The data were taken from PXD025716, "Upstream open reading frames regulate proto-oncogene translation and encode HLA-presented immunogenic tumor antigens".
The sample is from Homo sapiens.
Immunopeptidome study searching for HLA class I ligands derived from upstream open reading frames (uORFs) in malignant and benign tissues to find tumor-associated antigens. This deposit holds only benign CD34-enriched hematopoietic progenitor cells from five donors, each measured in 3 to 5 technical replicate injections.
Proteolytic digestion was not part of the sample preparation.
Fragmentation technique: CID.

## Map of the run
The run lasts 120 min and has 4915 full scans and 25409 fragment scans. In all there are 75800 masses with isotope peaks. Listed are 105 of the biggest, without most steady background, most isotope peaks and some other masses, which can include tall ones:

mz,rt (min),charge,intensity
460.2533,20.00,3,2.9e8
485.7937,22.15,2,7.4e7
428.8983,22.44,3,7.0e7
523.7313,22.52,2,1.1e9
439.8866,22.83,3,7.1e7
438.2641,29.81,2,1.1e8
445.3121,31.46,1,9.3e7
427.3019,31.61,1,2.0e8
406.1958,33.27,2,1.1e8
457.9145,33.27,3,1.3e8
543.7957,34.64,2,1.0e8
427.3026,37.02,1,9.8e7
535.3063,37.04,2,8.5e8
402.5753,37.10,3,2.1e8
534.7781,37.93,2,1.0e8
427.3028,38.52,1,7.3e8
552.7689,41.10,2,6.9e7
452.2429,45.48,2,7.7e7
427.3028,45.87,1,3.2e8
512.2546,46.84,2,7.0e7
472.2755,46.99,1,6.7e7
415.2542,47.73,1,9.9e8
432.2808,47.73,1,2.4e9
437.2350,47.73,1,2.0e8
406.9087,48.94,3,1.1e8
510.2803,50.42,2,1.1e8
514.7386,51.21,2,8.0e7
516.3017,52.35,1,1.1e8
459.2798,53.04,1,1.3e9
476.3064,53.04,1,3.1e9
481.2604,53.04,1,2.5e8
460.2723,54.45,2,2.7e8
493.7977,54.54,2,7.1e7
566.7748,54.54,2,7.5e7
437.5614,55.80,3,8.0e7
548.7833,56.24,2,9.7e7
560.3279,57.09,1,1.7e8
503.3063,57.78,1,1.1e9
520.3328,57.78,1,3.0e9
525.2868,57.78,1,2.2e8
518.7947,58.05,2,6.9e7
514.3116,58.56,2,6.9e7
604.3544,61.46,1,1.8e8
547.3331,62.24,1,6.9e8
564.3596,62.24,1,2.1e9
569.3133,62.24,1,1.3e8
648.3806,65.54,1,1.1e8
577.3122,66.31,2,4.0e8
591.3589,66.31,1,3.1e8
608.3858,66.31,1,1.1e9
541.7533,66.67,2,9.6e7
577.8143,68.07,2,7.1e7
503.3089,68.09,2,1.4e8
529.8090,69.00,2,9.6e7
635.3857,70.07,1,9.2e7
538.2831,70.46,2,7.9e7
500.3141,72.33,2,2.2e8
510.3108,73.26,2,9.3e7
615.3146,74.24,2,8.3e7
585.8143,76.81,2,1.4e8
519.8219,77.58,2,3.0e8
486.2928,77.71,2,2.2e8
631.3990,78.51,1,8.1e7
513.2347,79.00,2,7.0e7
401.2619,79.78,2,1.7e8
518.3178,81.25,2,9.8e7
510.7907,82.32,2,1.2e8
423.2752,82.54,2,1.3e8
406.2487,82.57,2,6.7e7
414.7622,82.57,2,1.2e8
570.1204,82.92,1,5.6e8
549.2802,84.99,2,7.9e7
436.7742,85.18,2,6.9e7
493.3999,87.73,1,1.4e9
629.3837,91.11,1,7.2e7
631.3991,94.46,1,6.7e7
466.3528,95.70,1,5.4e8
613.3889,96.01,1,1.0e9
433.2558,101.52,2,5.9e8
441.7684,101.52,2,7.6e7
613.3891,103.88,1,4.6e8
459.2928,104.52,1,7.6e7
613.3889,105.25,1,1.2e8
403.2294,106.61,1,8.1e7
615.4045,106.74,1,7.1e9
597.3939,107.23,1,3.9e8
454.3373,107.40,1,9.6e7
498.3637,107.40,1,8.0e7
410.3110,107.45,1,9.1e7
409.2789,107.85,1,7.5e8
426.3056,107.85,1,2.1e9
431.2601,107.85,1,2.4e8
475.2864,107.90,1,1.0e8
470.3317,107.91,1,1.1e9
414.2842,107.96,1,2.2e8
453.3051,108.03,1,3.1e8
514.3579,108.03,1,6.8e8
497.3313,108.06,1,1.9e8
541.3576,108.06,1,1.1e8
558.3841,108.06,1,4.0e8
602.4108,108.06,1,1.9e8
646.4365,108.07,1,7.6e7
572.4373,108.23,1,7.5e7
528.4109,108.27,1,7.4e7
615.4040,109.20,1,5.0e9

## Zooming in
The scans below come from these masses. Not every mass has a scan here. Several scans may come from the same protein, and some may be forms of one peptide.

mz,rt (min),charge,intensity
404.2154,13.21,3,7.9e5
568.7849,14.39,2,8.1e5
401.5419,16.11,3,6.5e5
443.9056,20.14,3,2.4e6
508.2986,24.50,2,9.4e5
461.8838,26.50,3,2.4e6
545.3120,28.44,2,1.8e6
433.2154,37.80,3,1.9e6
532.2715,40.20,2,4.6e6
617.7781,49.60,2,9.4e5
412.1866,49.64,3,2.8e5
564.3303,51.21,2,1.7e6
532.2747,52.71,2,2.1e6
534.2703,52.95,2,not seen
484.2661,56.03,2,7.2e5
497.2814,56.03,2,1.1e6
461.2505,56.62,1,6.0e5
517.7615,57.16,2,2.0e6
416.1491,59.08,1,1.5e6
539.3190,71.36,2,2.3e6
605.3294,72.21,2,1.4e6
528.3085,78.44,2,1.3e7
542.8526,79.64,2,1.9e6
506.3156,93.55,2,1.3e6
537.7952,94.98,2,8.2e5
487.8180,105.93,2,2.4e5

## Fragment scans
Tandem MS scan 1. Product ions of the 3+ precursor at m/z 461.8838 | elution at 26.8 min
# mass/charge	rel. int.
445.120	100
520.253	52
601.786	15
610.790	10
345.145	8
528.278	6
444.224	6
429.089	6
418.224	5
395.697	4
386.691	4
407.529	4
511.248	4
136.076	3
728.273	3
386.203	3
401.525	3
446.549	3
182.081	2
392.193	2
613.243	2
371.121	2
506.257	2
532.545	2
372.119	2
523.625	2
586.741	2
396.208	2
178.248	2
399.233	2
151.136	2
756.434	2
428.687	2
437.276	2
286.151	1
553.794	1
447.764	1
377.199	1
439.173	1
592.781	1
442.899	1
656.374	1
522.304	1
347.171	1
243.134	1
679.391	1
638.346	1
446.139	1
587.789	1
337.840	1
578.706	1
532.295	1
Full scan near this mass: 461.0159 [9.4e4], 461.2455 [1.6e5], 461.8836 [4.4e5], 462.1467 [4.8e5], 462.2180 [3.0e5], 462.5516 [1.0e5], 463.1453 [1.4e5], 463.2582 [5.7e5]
Peaks accounted for:
- b8++, 520.25
- b9++, 601.79
- y2, 345.15
- b4, 528.28
- b4-NH3, 511.25
- imm Y, 136.08
- y5, 728.27
- b6++, 386.20
- y1, 182.08
- y4, 613.24
- b3, 399.23
- y6++, 428.69
- b2, 286.15
- b6-H2O++, 377.20
- b9-H2O++, 592.78
- b5, 656.37
Putative peptide: RELEKDMHYY
Match probability: 99%
From: Ras-related GTP-binding protein A (RRAGA, Q7L523) (or a close relative)

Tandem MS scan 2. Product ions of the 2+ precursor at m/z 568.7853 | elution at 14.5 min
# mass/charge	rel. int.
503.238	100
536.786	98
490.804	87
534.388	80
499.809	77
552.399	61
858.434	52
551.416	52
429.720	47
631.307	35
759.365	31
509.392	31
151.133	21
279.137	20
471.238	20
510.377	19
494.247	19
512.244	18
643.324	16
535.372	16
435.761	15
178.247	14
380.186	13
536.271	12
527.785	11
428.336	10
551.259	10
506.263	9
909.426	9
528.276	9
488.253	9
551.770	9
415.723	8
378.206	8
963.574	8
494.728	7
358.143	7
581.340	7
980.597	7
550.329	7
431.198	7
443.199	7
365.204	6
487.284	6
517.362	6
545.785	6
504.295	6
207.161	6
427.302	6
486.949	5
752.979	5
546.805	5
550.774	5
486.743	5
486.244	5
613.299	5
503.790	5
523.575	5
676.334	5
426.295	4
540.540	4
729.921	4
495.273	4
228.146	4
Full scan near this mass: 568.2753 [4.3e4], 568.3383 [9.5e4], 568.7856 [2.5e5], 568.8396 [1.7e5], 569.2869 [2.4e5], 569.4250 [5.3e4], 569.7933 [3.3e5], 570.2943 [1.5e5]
Peaks accounted for:
- b8++, 503.24
- p-CH4SO++, 536.79
- b7, 858.43
- b7++, 429.72
- b5, 631.31
- b6, 759.37
- y2, 279.14
- b4, 494.25
- y5, 643.32
- b6++, 380.19
- y4, 506.26
- y7, 909.43
- y4-H2O, 488.25
- y3, 378.21
- b8-NH3++, 494.73
- b3, 365.20
- b5-H2O, 613.30
- b2, 228.15
Putative peptide: ARHEHQVM[Oxidation]L
Match probability: 99%
From: Non-POU domain-containing octamer-binding protein (NONO, Q15233)

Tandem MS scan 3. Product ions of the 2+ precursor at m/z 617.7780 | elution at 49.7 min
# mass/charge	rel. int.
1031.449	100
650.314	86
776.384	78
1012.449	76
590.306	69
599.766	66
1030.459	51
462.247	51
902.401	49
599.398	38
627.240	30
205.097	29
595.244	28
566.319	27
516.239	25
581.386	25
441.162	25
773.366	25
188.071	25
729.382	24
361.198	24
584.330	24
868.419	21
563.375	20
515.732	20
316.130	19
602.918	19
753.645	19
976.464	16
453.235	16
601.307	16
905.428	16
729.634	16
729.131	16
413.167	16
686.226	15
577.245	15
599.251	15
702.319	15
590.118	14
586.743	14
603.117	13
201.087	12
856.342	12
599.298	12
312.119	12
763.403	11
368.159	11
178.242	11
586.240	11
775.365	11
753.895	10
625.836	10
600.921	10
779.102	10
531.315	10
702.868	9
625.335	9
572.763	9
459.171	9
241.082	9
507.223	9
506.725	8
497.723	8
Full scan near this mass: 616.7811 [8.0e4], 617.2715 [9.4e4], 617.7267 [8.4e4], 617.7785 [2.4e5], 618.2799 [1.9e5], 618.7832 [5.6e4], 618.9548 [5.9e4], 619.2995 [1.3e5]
Peaks accounted for:
- y5, 776.38
- b8-H2O, 1012.45
- y4, 590.31
- b8, 1030.46
- y3, 462.25
- b5-H2O, 627.24
- y1, 205.10
- b8++ isotope, 516.24
- b4-H2O, 441.16
- y2, 361.20
- b8++, 515.73
- y7, 976.46
- y6, 905.43
- b7-H2O, 856.34
- b3-H2O, 312.12
- b4, 459.17
- b2-H2O, 241.08
- b8-NH3++, 507.22
- b8-H2O++, 506.73
Putative peptide: EEAEWQTRW
Match probability: 99%
From: Oxysterol-binding protein-related protein 2 (OSBPL2, Q9H1P3)

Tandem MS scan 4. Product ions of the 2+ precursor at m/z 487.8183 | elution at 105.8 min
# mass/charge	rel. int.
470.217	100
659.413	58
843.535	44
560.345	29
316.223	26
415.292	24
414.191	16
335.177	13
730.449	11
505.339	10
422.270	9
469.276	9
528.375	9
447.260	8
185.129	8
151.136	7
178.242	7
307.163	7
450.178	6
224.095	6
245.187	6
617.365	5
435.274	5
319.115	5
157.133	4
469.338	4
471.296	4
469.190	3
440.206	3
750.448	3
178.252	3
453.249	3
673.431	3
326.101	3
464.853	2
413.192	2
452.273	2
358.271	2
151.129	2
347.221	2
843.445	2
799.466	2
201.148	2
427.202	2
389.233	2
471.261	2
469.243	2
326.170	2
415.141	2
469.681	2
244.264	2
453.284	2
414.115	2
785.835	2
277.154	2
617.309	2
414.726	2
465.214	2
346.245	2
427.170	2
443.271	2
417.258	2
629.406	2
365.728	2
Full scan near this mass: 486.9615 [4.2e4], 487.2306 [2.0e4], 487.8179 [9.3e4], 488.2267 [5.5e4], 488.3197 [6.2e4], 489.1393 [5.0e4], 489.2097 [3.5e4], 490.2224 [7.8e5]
Peaks accounted for:
- b6, 659.41
- b8, 843.54
- b5, 560.35
- y3, 316.22
- y4, 415.29
- b7, 730.45
- y5, 528.38
- b4, 447.26
- internal-AL, 185.13
- y2, 245.19
- internal-AL-CO, 157.13
- b2, 277.15
Putative peptide: LYGLIVALI
Match probability: 75%
Not ruled out: IYGLIVALL (prob. 20%)
The sequence fits with Ile and with Leu.
From: V-type proton ATPase 16 kDa proteolipid subunit c (ATP6V0C, P27449) (or a close relative)

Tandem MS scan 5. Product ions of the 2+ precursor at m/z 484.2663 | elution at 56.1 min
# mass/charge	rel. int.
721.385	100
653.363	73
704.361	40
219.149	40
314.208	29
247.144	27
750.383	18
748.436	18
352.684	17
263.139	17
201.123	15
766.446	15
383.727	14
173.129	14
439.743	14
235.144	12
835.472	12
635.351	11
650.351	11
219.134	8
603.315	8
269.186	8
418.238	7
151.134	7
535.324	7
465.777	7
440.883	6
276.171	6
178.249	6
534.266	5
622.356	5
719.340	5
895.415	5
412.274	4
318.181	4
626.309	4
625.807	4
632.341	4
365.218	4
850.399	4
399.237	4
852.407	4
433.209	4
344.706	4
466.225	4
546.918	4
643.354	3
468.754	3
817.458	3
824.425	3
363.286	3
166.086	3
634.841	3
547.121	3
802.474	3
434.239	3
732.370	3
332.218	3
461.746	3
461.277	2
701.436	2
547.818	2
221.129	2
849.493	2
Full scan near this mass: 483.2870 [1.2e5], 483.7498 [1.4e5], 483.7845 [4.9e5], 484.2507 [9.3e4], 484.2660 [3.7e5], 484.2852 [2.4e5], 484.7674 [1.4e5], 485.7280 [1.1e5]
Peaks accounted for:
- y7, 721.39
- y7-NH3, 704.36
- a2, 219.15
- b2, 247.14
- b7, 750.38
- y7-NH3++, 352.68
- y2-NH3, 201.12
- b8++, 439.74
- y6, 650.35
- b6, 603.32
- y5, 535.32
- internal-FK, 276.17
- b3, 318.18
- y6-H2O, 632.34
- y3, 365.22
- b4, 433.21
- b7-H2O, 732.37
- y4-NH3, 461.28
Putative peptide: FVADGIFKA
Match probability: 99%
From: Small ribosomal subunit protein uS3 (RPS3, P23396)

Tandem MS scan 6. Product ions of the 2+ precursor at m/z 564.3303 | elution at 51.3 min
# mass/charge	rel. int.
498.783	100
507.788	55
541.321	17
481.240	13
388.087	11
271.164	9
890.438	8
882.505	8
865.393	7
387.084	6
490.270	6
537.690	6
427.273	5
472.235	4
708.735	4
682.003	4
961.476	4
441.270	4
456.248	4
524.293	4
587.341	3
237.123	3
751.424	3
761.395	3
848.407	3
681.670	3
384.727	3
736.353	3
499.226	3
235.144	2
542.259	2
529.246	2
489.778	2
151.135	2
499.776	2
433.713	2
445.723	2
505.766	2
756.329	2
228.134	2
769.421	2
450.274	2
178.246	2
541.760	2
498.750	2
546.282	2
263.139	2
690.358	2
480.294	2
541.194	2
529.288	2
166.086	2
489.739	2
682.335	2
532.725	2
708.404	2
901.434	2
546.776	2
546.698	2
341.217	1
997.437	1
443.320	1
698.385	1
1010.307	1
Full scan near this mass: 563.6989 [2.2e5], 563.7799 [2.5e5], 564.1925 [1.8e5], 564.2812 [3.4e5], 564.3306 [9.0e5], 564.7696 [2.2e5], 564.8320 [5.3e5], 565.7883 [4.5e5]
Peaks accounted for:
- b8++, 498.78
- b4, 541.32
- b4++, 271.16
- b8-NH3++, 490.27
- b7++, 441.27
- y4-H2O, 456.25
- b4-NH3, 524.29
- y5, 587.34
- b6-NH3, 751.42
- b6++, 384.73
- b8-H2O++, 489.78
- internal-LN, 228.13
- internal-LNL, 341.22
Putative peptide: RRIDLNLDI
Match probability: 98%
From: Dual specificity mitogen-activated protein kinase kinase 7 (MAP2K7, O14733)
Apparently also in the isolation window: QRYELAEAF, 2+, precursor 563.78. Ions: y1 166.09, y2 237.12, b5 690.36, b6 761.40, b7 890.44, b8 961.48

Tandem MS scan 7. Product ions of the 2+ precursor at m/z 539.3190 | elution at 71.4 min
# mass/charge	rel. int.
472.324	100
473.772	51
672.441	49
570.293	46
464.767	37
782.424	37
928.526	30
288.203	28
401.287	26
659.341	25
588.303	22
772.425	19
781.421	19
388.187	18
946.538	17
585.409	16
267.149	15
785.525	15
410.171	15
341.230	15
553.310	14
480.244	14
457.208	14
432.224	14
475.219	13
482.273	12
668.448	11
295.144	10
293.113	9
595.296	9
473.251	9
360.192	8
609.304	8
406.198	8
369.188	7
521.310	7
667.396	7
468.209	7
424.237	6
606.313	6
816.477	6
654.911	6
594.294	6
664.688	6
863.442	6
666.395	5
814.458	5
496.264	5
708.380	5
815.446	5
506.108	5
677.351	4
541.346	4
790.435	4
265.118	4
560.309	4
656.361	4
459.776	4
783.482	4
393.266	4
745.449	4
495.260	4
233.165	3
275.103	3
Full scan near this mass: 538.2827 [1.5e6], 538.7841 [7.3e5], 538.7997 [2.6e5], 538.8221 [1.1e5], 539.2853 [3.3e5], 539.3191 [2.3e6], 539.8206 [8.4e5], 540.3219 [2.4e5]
Peaks accounted for:
- y4, 472.32
- b8++, 473.77
- y6, 672.44
- b8-H2O++, 464.77
- b8-H2O, 928.53
- y2, 288.20
- y3, 401.29
- b6-H2O, 659.34
- b5-H2O, 588.30
- b7-H2O, 772.43
- b3-H2O, 388.19
- b8, 946.54
- y5, 585.41
- y7, 785.53
- internal-ALR, 341.23
- b4-H2O, 475.22
- b2, 293.11
- b3, 406.20
- b5, 606.31
- b6, 677.35
- b7, 790.44
- a2, 265.12
- y7++, 393.27
- b2-H2O, 275.10
Putative peptide: EYISIALRI
Match probability: 99%
From: Spastin (SPAST, Q9UBP0)
Apparently also in the isolation window: FFDLALNHV, 2+, precursor 538.28. Ions: b2 295.14, y3 369.19, b3 410.17, y4 482.27, y5 553.31, b5 594.29, y6 666.40, y7 781.42

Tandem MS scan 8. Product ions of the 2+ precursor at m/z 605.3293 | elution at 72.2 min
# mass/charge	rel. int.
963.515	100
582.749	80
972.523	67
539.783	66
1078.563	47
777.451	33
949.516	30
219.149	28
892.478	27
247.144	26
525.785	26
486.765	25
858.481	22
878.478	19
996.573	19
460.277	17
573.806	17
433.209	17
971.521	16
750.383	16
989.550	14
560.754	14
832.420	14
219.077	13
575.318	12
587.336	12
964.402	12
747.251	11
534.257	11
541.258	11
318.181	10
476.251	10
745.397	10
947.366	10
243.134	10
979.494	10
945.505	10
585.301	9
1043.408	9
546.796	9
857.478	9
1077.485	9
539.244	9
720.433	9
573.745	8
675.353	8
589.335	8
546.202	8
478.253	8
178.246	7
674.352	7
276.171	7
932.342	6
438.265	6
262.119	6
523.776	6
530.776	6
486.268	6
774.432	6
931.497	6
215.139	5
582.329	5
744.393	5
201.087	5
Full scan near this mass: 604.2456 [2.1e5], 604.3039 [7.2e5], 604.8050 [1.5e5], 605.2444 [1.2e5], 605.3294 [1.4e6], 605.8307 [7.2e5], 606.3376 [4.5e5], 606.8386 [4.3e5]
Against scan 5, the neutral mass is about 242.13 Da heavier. Recurring here: that scan's b2, b3, b4 and b7. Moved by the same mass: scan 5's y5 to 777.45 (y7 here), y6 to 892.48 (y8 here), y7 to 963.52 (y9 here).
Peaks accounted for:
- y9, 963.52
- b10++, 539.78
- b10, 1078.56
- y7, 777.45
- b9, 949.52
- a2, 219.15
- y8, 892.48
- b2, 247.14
- b8, 878.48
- y4, 460.28
- b4, 433.21
- b7, 750.38
- b3, 318.18
- internal-FKAE, 476.25
- y2-H2O, 243.13
- y9-H2O, 945.51
- b6-H2O, 585.30
- y6, 720.43
- y5-H2O, 589.34
- internal-FK, 276.17
- b10-H2O++, 530.78
- b9-H2O, 931.50
- internal-AE, 201.09
Putative peptide: FVADGIFKAEL
Match probability: 99%
From: Small ribosomal subunit protein uS3 (RPS3, P23396)

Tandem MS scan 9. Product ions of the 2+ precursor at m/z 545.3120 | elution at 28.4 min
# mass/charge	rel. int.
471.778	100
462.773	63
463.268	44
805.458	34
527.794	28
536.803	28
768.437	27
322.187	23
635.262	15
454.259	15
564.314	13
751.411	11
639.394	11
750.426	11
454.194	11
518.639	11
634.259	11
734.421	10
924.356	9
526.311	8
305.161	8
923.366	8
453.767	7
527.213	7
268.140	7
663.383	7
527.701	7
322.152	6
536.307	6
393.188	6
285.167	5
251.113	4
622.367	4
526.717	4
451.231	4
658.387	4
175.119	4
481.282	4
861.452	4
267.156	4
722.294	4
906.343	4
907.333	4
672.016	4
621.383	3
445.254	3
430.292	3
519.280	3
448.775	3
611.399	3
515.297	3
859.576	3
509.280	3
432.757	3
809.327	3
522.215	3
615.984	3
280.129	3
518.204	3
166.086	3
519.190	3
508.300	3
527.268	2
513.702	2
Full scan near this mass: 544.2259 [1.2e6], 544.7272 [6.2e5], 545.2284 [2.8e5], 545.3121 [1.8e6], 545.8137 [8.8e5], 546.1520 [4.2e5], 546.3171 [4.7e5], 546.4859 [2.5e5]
Peaks accounted for:
- b8++, 462.77
- y7, 805.46
- p-NH3++, 536.80
- b7, 768.44
- y2, 322.19
- b8-NH3++, 454.26
- y4, 564.31
- b7-NH3, 751.41
- b6, 639.39
- b7-H2O, 750.43
- y6, 734.42
- b5, 526.31
- y2-NH3, 305.16
- b8-H2O++, 453.77
- b2-NH3, 268.14
- y5, 663.38
- p-H2O++, 536.31
- b2, 285.17
- b6-NH3, 622.37
- y3, 451.23
- y8++, 481.28
- b2-H2O, 267.16
- b6-H2O, 621.38
- a6, 611.40
- b5-NH3, 509.28
- y1, 166.09
- b5-H2O, 508.30
Putative peptide: QRAAVIERF
Match probability: 99%
From: ATP-dependent RNA helicase DDX19A (DDX19A, Q9NUU7) (or a close relative)

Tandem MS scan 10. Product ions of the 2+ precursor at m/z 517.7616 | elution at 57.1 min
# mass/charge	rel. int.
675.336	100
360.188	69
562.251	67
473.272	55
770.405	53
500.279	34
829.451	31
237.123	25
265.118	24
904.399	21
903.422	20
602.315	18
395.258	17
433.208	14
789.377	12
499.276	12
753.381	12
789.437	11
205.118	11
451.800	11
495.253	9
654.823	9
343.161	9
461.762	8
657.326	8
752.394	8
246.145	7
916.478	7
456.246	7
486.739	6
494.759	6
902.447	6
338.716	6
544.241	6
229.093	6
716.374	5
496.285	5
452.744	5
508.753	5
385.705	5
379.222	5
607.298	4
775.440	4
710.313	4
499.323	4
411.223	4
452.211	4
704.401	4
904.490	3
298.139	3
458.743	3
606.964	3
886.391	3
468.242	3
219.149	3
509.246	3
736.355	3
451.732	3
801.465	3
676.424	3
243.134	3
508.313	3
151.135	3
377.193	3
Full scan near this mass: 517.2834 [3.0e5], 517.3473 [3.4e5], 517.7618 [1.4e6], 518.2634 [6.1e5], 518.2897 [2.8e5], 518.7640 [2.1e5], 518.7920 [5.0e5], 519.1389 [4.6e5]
Peaks accounted for:
- b6, 675.34
- y3, 360.19
- b5, 562.25
- y4, 473.27
- y7, 770.41
- a2, 237.12
- b2, 265.12
- b8, 903.42
- y5, 602.32
- b4, 433.21
- b7, 789.38
- y7-NH3, 753.38
- y3-NH3, 343.16
- b6-H2O, 657.33
- y7-H2O, 752.39
- y2, 246.15
- y4-NH3, 456.25
- b5-H2O, 544.24
- internal-NN, 229.09
- p-H2O++, 508.75
- internal-PAEL, 411.22
- internal-PAE, 298.14
- b8-NH3, 886.39
- p-NH3++, 509.25
- internal-EL, 243.13
Putative peptide: TYPAELNNI
Match probability: 99%
From: Aryl hydrocarbon receptor (AHR, P35869)

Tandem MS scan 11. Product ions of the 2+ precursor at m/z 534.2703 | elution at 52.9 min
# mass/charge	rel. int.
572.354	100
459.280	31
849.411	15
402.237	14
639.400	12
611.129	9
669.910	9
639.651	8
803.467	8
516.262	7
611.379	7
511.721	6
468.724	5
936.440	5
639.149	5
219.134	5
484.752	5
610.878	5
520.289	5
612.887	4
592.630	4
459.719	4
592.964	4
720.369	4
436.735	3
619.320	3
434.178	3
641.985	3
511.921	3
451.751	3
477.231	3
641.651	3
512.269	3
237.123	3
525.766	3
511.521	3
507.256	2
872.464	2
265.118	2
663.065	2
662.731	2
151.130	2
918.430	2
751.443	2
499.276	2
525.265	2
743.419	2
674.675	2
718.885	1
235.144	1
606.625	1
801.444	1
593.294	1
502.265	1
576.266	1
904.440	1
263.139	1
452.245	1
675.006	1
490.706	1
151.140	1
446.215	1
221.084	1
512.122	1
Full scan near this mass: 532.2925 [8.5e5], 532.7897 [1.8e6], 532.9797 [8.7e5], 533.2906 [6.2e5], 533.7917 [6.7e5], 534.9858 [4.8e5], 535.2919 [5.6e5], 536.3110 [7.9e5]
Peaks accounted for:
- b7, 849.41
- b8++, 468.72
- b8, 936.44
- y2, 219.13
- b8-H2O++, 459.72
- b6, 720.37
- b5, 619.32
- b8-H2O, 918.43
- p-H2O++, 525.27
Putative peptide: RLSDFTESL
Match probability: 65%
From: Spastin (SPAST, Q9UBP0), if the peptide is right

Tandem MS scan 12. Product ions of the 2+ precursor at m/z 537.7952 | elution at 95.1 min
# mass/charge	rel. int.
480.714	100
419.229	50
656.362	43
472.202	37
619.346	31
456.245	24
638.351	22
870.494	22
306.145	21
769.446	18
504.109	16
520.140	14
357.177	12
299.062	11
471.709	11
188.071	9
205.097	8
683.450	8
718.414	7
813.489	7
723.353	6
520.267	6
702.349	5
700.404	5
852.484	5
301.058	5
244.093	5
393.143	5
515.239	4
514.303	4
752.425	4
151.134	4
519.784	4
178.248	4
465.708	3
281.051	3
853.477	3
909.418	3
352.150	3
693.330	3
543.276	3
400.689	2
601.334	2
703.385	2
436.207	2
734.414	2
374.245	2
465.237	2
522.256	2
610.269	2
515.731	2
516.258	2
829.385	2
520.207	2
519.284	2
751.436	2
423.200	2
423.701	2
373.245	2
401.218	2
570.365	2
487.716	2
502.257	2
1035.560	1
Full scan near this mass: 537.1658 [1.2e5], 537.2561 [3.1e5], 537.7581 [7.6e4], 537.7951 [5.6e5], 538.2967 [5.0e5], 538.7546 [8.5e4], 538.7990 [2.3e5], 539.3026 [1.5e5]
Peaks accounted for:
- y3, 419.23
- b6, 656.36
- y5, 619.35
- b4, 456.25
- b6-H2O, 638.35
- b8, 870.49
- y2, 306.15
- b7, 769.45
- b3, 357.18
- y1, 205.10
- y6, 718.41
- y7-H2O, 813.49
- y6-H2O, 700.40
- b8-H2O, 852.48
- b2, 244.09
- y4-H2O, 514.30
- b7-NH3, 752.43
- b5, 543.28
- y5-H2O, 601.33
- b7-H2O, 751.44
- y3-H2O, 401.22
Putative peptide: NEIVSLLTW
Match probability: 99%
From: Exocyst complex component 3 (EXOC3, O60645)

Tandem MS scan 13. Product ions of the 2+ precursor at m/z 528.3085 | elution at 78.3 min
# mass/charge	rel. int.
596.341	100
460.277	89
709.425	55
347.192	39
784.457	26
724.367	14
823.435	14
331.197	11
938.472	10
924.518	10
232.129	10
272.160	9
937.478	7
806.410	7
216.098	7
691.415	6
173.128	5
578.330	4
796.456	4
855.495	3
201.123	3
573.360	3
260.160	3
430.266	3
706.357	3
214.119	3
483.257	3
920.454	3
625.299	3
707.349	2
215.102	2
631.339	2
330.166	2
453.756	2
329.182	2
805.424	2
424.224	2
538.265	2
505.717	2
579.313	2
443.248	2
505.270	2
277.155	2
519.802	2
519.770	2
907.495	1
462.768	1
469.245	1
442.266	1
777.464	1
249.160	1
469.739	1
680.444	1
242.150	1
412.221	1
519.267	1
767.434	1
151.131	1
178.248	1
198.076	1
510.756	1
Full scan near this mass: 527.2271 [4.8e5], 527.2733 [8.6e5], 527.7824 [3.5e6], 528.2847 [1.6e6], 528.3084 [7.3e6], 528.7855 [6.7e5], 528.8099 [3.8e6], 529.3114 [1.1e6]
Peaks accounted for:
- b6, 596.34
- y4, 460.28
- b7, 709.43
- y3, 347.19
- y7, 784.46
- b9, 924.52
- b3, 272.16
- internal-SQ, 216.10
- b7-H2O, 691.42
- a2, 173.13
- b6-H2O, 578.33
- b8, 796.46
- y8, 855.50
- b2, 201.12
- y5, 573.36
- y2, 260.16
- b5, 483.26
- y3-NH3, 330.17
- y3-H2O, 329.18
- b6-NH3, 579.31
- y4-NH3, 443.25
- b9-NH3, 907.50
- y4-H2O, 442.27
- y2-H2O, 242.15
- y7-NH3, 767.43
Putative peptide: SLAPNIISQL
Match probability: 99%
From: Peroxiredoxin-5, mitochondrial (PRDX5, P30044)
Apparently also in the isolation window: YLFNSVVNV, 2+, precursor 527.78. Ions: y2 232.13, b2 277.16, y3 331.20, b3 424.22, y4 430.27, b4 538.27, b5 625.30, y6 631.34, b6 724.37, b7 823.44, b8 937.48

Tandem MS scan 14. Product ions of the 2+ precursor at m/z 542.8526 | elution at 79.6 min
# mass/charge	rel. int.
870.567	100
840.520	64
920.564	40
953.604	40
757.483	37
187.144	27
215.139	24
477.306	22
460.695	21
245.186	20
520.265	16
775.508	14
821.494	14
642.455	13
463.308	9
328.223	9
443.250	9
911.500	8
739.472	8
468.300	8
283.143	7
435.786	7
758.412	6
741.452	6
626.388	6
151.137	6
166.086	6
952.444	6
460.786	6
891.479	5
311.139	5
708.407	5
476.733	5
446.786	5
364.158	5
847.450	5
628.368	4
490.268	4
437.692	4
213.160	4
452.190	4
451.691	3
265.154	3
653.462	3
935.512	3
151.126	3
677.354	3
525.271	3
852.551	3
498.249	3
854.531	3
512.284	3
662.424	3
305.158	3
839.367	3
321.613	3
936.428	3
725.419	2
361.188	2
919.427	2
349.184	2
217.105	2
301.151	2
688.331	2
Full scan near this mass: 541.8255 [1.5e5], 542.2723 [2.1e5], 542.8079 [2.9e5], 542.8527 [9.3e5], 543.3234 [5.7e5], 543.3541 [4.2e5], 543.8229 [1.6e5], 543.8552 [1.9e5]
Peaks accounted for:
- y8, 870.57
- b8, 840.52
- b9, 953.60
- y7, 757.48
- a2, 187.14
- b2, 215.14
- b9++, 477.31
- y2, 245.19
- y6, 642.46
- b3, 328.22
- b4, 443.25
- y7-H2O, 739.47
- b9-H2O++, 468.30
- y8++, 435.79
- b7, 741.45
- b6, 628.37
- internal-LV, 213.16
- y8-H2O, 852.55
- internal-DGK, 301.15
Putative peptide: TLLDGKLVLL
Match probability: 99%
From: RAS protein activator like-3 (RASAL3, Q86YV0)
Apparently also in the isolation window: YFLKGVLVF, 2+, precursor 543.32. Ions: y1 166.09, y2 265.15, b2 311.14, y6 662.42, b6 708.41, y7 775.51, b7 821.49, b8 920.56

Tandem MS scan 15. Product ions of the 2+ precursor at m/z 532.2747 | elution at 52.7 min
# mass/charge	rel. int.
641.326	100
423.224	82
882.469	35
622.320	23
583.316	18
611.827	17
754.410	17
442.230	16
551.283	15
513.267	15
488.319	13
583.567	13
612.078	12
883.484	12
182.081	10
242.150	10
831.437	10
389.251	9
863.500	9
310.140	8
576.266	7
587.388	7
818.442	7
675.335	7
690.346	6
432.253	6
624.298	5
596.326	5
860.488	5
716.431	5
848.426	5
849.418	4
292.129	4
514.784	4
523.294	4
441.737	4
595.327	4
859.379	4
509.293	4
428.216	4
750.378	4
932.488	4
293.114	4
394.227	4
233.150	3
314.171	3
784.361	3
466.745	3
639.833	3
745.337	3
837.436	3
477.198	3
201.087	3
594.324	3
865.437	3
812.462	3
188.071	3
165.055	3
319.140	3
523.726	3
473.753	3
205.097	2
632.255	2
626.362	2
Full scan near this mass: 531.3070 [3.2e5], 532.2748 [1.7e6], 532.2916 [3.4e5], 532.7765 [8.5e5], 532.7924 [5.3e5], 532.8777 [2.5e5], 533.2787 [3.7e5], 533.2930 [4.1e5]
Peaks accounted for:
- b6, 641.33
- y3, 423.22
- b8, 882.47
- y5, 622.32
- b7, 754.41
- b4, 442.23
- y4, 551.28
- b5, 513.27
- y1, 182.08
- internal-LQ, 242.15
- y2, 310.14
- b6-NH3, 624.30
- y2-H2O, 292.13
- y6, 750.38
- y2-NH3, 293.11
- b3, 314.17
- b2, 201.09
- b8-NH3, 865.44
Putative peptide: AELQAQIQY
Match probability: 99%
From: Neurofilament light polypeptide (NEFL, P07196)
Apparently also in the isolation window: AEFEVVRTI, 2+, precursor 532.29. Ions: y2 233.15, y3 389.25, b4 477.20, y4 488.32, b5 576.27, y5 587.39, b6 675.34, y6 716.43, b7 831.44, y7 863.50, b8 932.49

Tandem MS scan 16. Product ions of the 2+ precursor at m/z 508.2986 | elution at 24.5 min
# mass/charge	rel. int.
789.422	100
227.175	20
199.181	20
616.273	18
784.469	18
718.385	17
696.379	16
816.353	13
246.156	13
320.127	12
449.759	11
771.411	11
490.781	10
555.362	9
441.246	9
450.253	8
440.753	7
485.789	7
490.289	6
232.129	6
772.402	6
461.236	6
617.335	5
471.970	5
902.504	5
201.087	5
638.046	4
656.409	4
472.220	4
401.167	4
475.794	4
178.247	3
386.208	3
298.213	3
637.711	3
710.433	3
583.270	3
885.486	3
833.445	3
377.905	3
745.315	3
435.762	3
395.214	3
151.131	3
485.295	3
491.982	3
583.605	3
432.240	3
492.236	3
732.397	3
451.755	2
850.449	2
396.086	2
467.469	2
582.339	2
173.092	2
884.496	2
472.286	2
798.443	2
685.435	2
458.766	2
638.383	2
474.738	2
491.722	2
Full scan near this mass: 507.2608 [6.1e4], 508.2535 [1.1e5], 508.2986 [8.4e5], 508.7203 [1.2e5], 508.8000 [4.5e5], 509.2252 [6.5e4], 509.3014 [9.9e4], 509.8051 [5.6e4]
Peaks accounted for:
- y7, 789.42
- b2, 227.18
- a2, 199.18
- b7, 784.47
- y6, 718.39
- b8++, 449.76
- y7-H2O, 771.41
- b5, 555.36
- b8-NH3++, 441.25
- b8-H2O++, 440.75
- y2, 232.13
- y7-NH3, 772.40
- y4, 461.24
- y5, 617.34
- y8, 902.50
- b6, 656.41
- y7-H2O++, 386.21
- b3, 298.21
- y8-NH3, 885.49
- y7++, 395.21
- y8++, 451.76
- internal-AT, 173.09
- y8-H2O, 884.50
Putative peptide: ILATRTQNV
Match probability: 99%
From: Small ribosomal subunit protein uS3 (RPS3, P23396)
Apparently also in the isolation window: AEAEPEHSF, 2+, precursor 508.72. Ions: b2 201.09, b4 401.17, y5 616.27, y6 745.32, y7 816.35

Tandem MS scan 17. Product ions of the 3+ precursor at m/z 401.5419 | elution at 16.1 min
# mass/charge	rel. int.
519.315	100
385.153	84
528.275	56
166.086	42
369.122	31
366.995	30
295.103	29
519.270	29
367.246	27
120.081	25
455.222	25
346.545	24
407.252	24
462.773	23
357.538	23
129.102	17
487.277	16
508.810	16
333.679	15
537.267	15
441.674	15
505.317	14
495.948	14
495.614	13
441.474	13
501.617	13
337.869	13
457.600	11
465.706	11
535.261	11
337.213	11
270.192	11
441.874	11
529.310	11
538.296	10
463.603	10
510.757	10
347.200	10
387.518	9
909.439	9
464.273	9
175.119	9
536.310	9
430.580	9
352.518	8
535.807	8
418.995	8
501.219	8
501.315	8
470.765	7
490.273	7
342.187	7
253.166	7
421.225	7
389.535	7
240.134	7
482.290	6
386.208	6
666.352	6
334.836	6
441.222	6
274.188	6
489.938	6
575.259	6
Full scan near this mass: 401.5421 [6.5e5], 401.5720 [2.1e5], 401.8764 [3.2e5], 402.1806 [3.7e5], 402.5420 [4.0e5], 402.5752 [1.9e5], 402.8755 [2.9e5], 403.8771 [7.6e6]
Peaks accounted for:
- y1, 166.09
- b8++, 519.27
- imm F, 120.08
- b7++, 455.22
- b3, 407.25
- b5++, 333.68
- y4, 537.27
- b2, 270.19
- b4, 538.30
- b8-NH3++, 510.76
- b7, 909.44
- b2-NH3, 253.17
- b5, 666.35
Putative peptide: IRHMQNEKF
Match probability: 99%
From: Aryl hydrocarbon receptor (AHR, P35869)

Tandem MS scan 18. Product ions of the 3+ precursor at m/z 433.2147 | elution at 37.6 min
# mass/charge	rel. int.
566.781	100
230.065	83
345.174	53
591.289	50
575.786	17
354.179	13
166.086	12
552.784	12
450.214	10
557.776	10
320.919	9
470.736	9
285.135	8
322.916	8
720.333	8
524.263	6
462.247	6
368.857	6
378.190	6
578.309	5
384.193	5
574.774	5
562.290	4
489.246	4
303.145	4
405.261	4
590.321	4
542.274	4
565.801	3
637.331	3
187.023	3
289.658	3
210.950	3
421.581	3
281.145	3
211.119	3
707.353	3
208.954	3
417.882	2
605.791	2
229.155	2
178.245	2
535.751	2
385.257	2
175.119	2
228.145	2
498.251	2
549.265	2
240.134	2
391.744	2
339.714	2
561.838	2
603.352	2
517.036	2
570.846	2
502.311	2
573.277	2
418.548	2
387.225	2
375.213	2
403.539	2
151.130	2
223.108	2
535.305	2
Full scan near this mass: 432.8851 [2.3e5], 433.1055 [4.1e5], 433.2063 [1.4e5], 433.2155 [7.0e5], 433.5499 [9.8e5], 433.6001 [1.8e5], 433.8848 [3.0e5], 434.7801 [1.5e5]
Peaks accounted for:
- b9++, 566.78
- y5-H2O++, 345.17
- b5, 591.29
- y5++, 354.18
- y1, 166.09
- y3, 450.21
- b9-H2O++, 557.78
- y2-H2O, 285.14
- b6, 720.33
- b4, 462.25
- y4, 578.31
- b8-H2O++, 489.25
- y2, 303.15
- internal-EKFH, 542.27
- y4++, 289.66
- y4-NH3++, 281.15
- b2-NH3, 211.12
- y5, 707.35
- y8++, 535.75
- b2, 228.15
- b8++, 498.25
- b5-H2O, 573.28
- b3, 375.21
Putative peptide: ARFSEEKFHF
Match probability: 99%
From: Bromodomain adjacent to zinc finger domain protein 1A (BAZ1A, Q9NRL2)

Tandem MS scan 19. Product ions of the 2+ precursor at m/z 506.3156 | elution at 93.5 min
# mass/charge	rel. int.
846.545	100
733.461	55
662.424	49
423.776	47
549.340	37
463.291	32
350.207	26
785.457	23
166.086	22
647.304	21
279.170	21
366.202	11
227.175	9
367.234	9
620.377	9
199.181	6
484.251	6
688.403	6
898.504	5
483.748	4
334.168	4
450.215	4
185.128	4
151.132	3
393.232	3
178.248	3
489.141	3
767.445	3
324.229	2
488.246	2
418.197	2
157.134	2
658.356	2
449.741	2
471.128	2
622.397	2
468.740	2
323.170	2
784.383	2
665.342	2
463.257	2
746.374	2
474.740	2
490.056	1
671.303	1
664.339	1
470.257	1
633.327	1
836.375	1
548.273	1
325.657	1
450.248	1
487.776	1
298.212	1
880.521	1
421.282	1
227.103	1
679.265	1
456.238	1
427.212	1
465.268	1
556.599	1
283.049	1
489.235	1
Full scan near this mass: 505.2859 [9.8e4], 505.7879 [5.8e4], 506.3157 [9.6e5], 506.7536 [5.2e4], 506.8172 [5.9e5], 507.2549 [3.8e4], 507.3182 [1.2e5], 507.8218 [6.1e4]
Peaks accounted for:
- b8, 846.55
- b7, 733.46
- b6, 662.42
- b5, 549.34
- y4, 463.29
- y3, 350.21
- y7, 785.46
- y1, 166.09
- y2, 279.17
- b2, 227.18
- internal-PPQLAL, 620.38
- a2, 199.18
- y6, 688.40
- internal-LA, 185.13
- b3, 324.23
- internal-LA-CO, 157.13
- internal-PPQ, 323.17
- internal-LAL, 298.21
- b4, 421.28
Putative peptide: ILPPQLALF
Match probability: 99%
From: Aryl hydrocarbon receptor (AHR, P35869)
Apparently also in the isolation window: DFDVAVVTF, 2+, precursor 506.75. Ions: y3 366.20, y4 465.27, b6 647.30, b7 746.37

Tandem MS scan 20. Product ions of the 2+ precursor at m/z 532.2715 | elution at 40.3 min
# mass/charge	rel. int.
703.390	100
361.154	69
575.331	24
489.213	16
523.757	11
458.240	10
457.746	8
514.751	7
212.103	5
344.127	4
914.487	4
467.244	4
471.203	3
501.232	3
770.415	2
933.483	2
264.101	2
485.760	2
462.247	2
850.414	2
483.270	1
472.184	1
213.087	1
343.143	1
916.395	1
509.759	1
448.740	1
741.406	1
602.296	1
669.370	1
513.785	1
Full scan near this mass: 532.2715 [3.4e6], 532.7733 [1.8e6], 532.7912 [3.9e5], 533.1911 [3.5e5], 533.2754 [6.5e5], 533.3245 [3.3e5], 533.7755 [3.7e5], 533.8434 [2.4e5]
Peaks accounted for:
- b6, 703.39
- y3, 361.15
- b5, 575.33
- y4, 489.21
- p-NH3++, 523.76
- b8++, 457.75
- internal-PN, 212.10
- y3-NH3, 344.13
- b8, 914.49
- y4-H2O, 471.20
- y2, 264.10
- b4, 462.25
- y7, 850.41
- y4-NH3, 472.18
- y3-H2O, 343.14
- b8-H2O++, 448.74
- y5, 602.30
Putative peptide: GRTFIQPNM
Match probability: 99%
From: Amidophosphoribosyltransferase (PPAT, Q06203)

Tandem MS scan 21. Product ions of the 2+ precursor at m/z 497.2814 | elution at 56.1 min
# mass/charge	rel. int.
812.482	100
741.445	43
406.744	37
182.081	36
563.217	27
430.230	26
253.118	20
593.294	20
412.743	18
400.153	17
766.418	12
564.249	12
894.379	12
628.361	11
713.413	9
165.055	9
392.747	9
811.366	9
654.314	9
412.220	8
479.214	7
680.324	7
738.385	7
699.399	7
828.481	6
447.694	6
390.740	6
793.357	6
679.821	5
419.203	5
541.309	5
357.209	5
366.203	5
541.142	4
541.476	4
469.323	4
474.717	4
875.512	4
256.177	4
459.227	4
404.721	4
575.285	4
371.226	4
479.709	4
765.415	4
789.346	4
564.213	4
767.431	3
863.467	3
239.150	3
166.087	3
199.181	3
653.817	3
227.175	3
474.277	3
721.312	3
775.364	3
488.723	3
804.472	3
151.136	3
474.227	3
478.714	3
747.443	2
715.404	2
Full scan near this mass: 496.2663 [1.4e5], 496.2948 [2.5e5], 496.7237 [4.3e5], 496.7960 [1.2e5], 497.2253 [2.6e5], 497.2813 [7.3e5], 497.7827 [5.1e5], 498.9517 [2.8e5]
Peaks accounted for:
- b8, 812.48
- b7, 741.45
- b8++, 406.74
- y1, 182.08
- y2, 253.12
- b6, 628.36
- y7, 738.39
- y3, 366.20
- b2, 256.18
- b7++, 371.23
- b2-NH3, 239.15
Putative peptide: VRIGAMLAY
Match probability: 99%
From: Mortality factor 4-like protein 1 (MORF4L1, Q9UBU8) (or a close relative)
Apparently also in the isolation window: AASSIYSMY, 2+, precursor 496.72. Ions: y3 400.15, b5 430.23, y4 563.22, b6 593.29, b7 680.32, b8 811.37

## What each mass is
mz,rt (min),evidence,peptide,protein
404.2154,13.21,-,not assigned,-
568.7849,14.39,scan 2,ARHEHQVM[Oxidation]L,NONO
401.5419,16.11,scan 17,IRHMQNEKF,AHR
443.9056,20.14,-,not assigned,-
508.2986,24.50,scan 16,ILATRTQNV,RPS3
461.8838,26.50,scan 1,RELEKDMHYY,RRAGA (or a close relative)
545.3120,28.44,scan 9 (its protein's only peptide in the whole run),QRAAVIERF,DDX19A (or a close relative) (rests on one peptide)
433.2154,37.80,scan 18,ARFSEEKFHF,BAZ1A
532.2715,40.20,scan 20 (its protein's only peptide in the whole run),GRTFIQPNM,PPAT (rests on one peptide)
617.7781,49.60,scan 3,EEAEWQTRW,OSBPL2
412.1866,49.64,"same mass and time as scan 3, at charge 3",EEAEWQTRW,OSBPL2
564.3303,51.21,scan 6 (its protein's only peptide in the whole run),RRIDLNLDI,MAP2K7 (rests on one peptide)
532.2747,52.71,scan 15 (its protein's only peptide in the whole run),AELQAQIQY,NEFL (rests on one peptide)
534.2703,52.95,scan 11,RLSDFTESL (uncertain),"SPAST, if the peptide is right"
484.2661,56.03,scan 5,FVADGIFKA,RPS3
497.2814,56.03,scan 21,VRIGAMLAY,MORF4L1 (or a close relative)
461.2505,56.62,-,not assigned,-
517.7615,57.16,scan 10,TYPAELNNI,AHR
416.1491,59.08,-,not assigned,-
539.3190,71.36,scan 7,EYISIALRI,SPAST
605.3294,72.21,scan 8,FVADGIFKAEL,RPS3
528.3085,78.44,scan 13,SLAPNIISQL,PRDX5
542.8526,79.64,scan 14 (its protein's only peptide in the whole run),TLLDGKLVLL,RASAL3 (rests on one peptide)
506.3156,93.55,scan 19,ILPPQLALF,AHR
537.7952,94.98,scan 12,NEIVSLLTW,EXOC3
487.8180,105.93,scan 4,LYGLIVALI (I or L uncertain),ATP6V0C (or a close relative)

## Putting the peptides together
- Scans 5, 8 and 16: 3 peptides of Small ribosomal subunit protein uS3 (RPS3, P23396). These scans cover residues 11-21 and 50-58 of its 243 residues.
- Scans 10, 17 and 19: 3 peptides of Aryl hydrocarbon receptor (AHR, P35869). These scans cover residues 258-266, 553-561 and 810-818 of its 848 residues.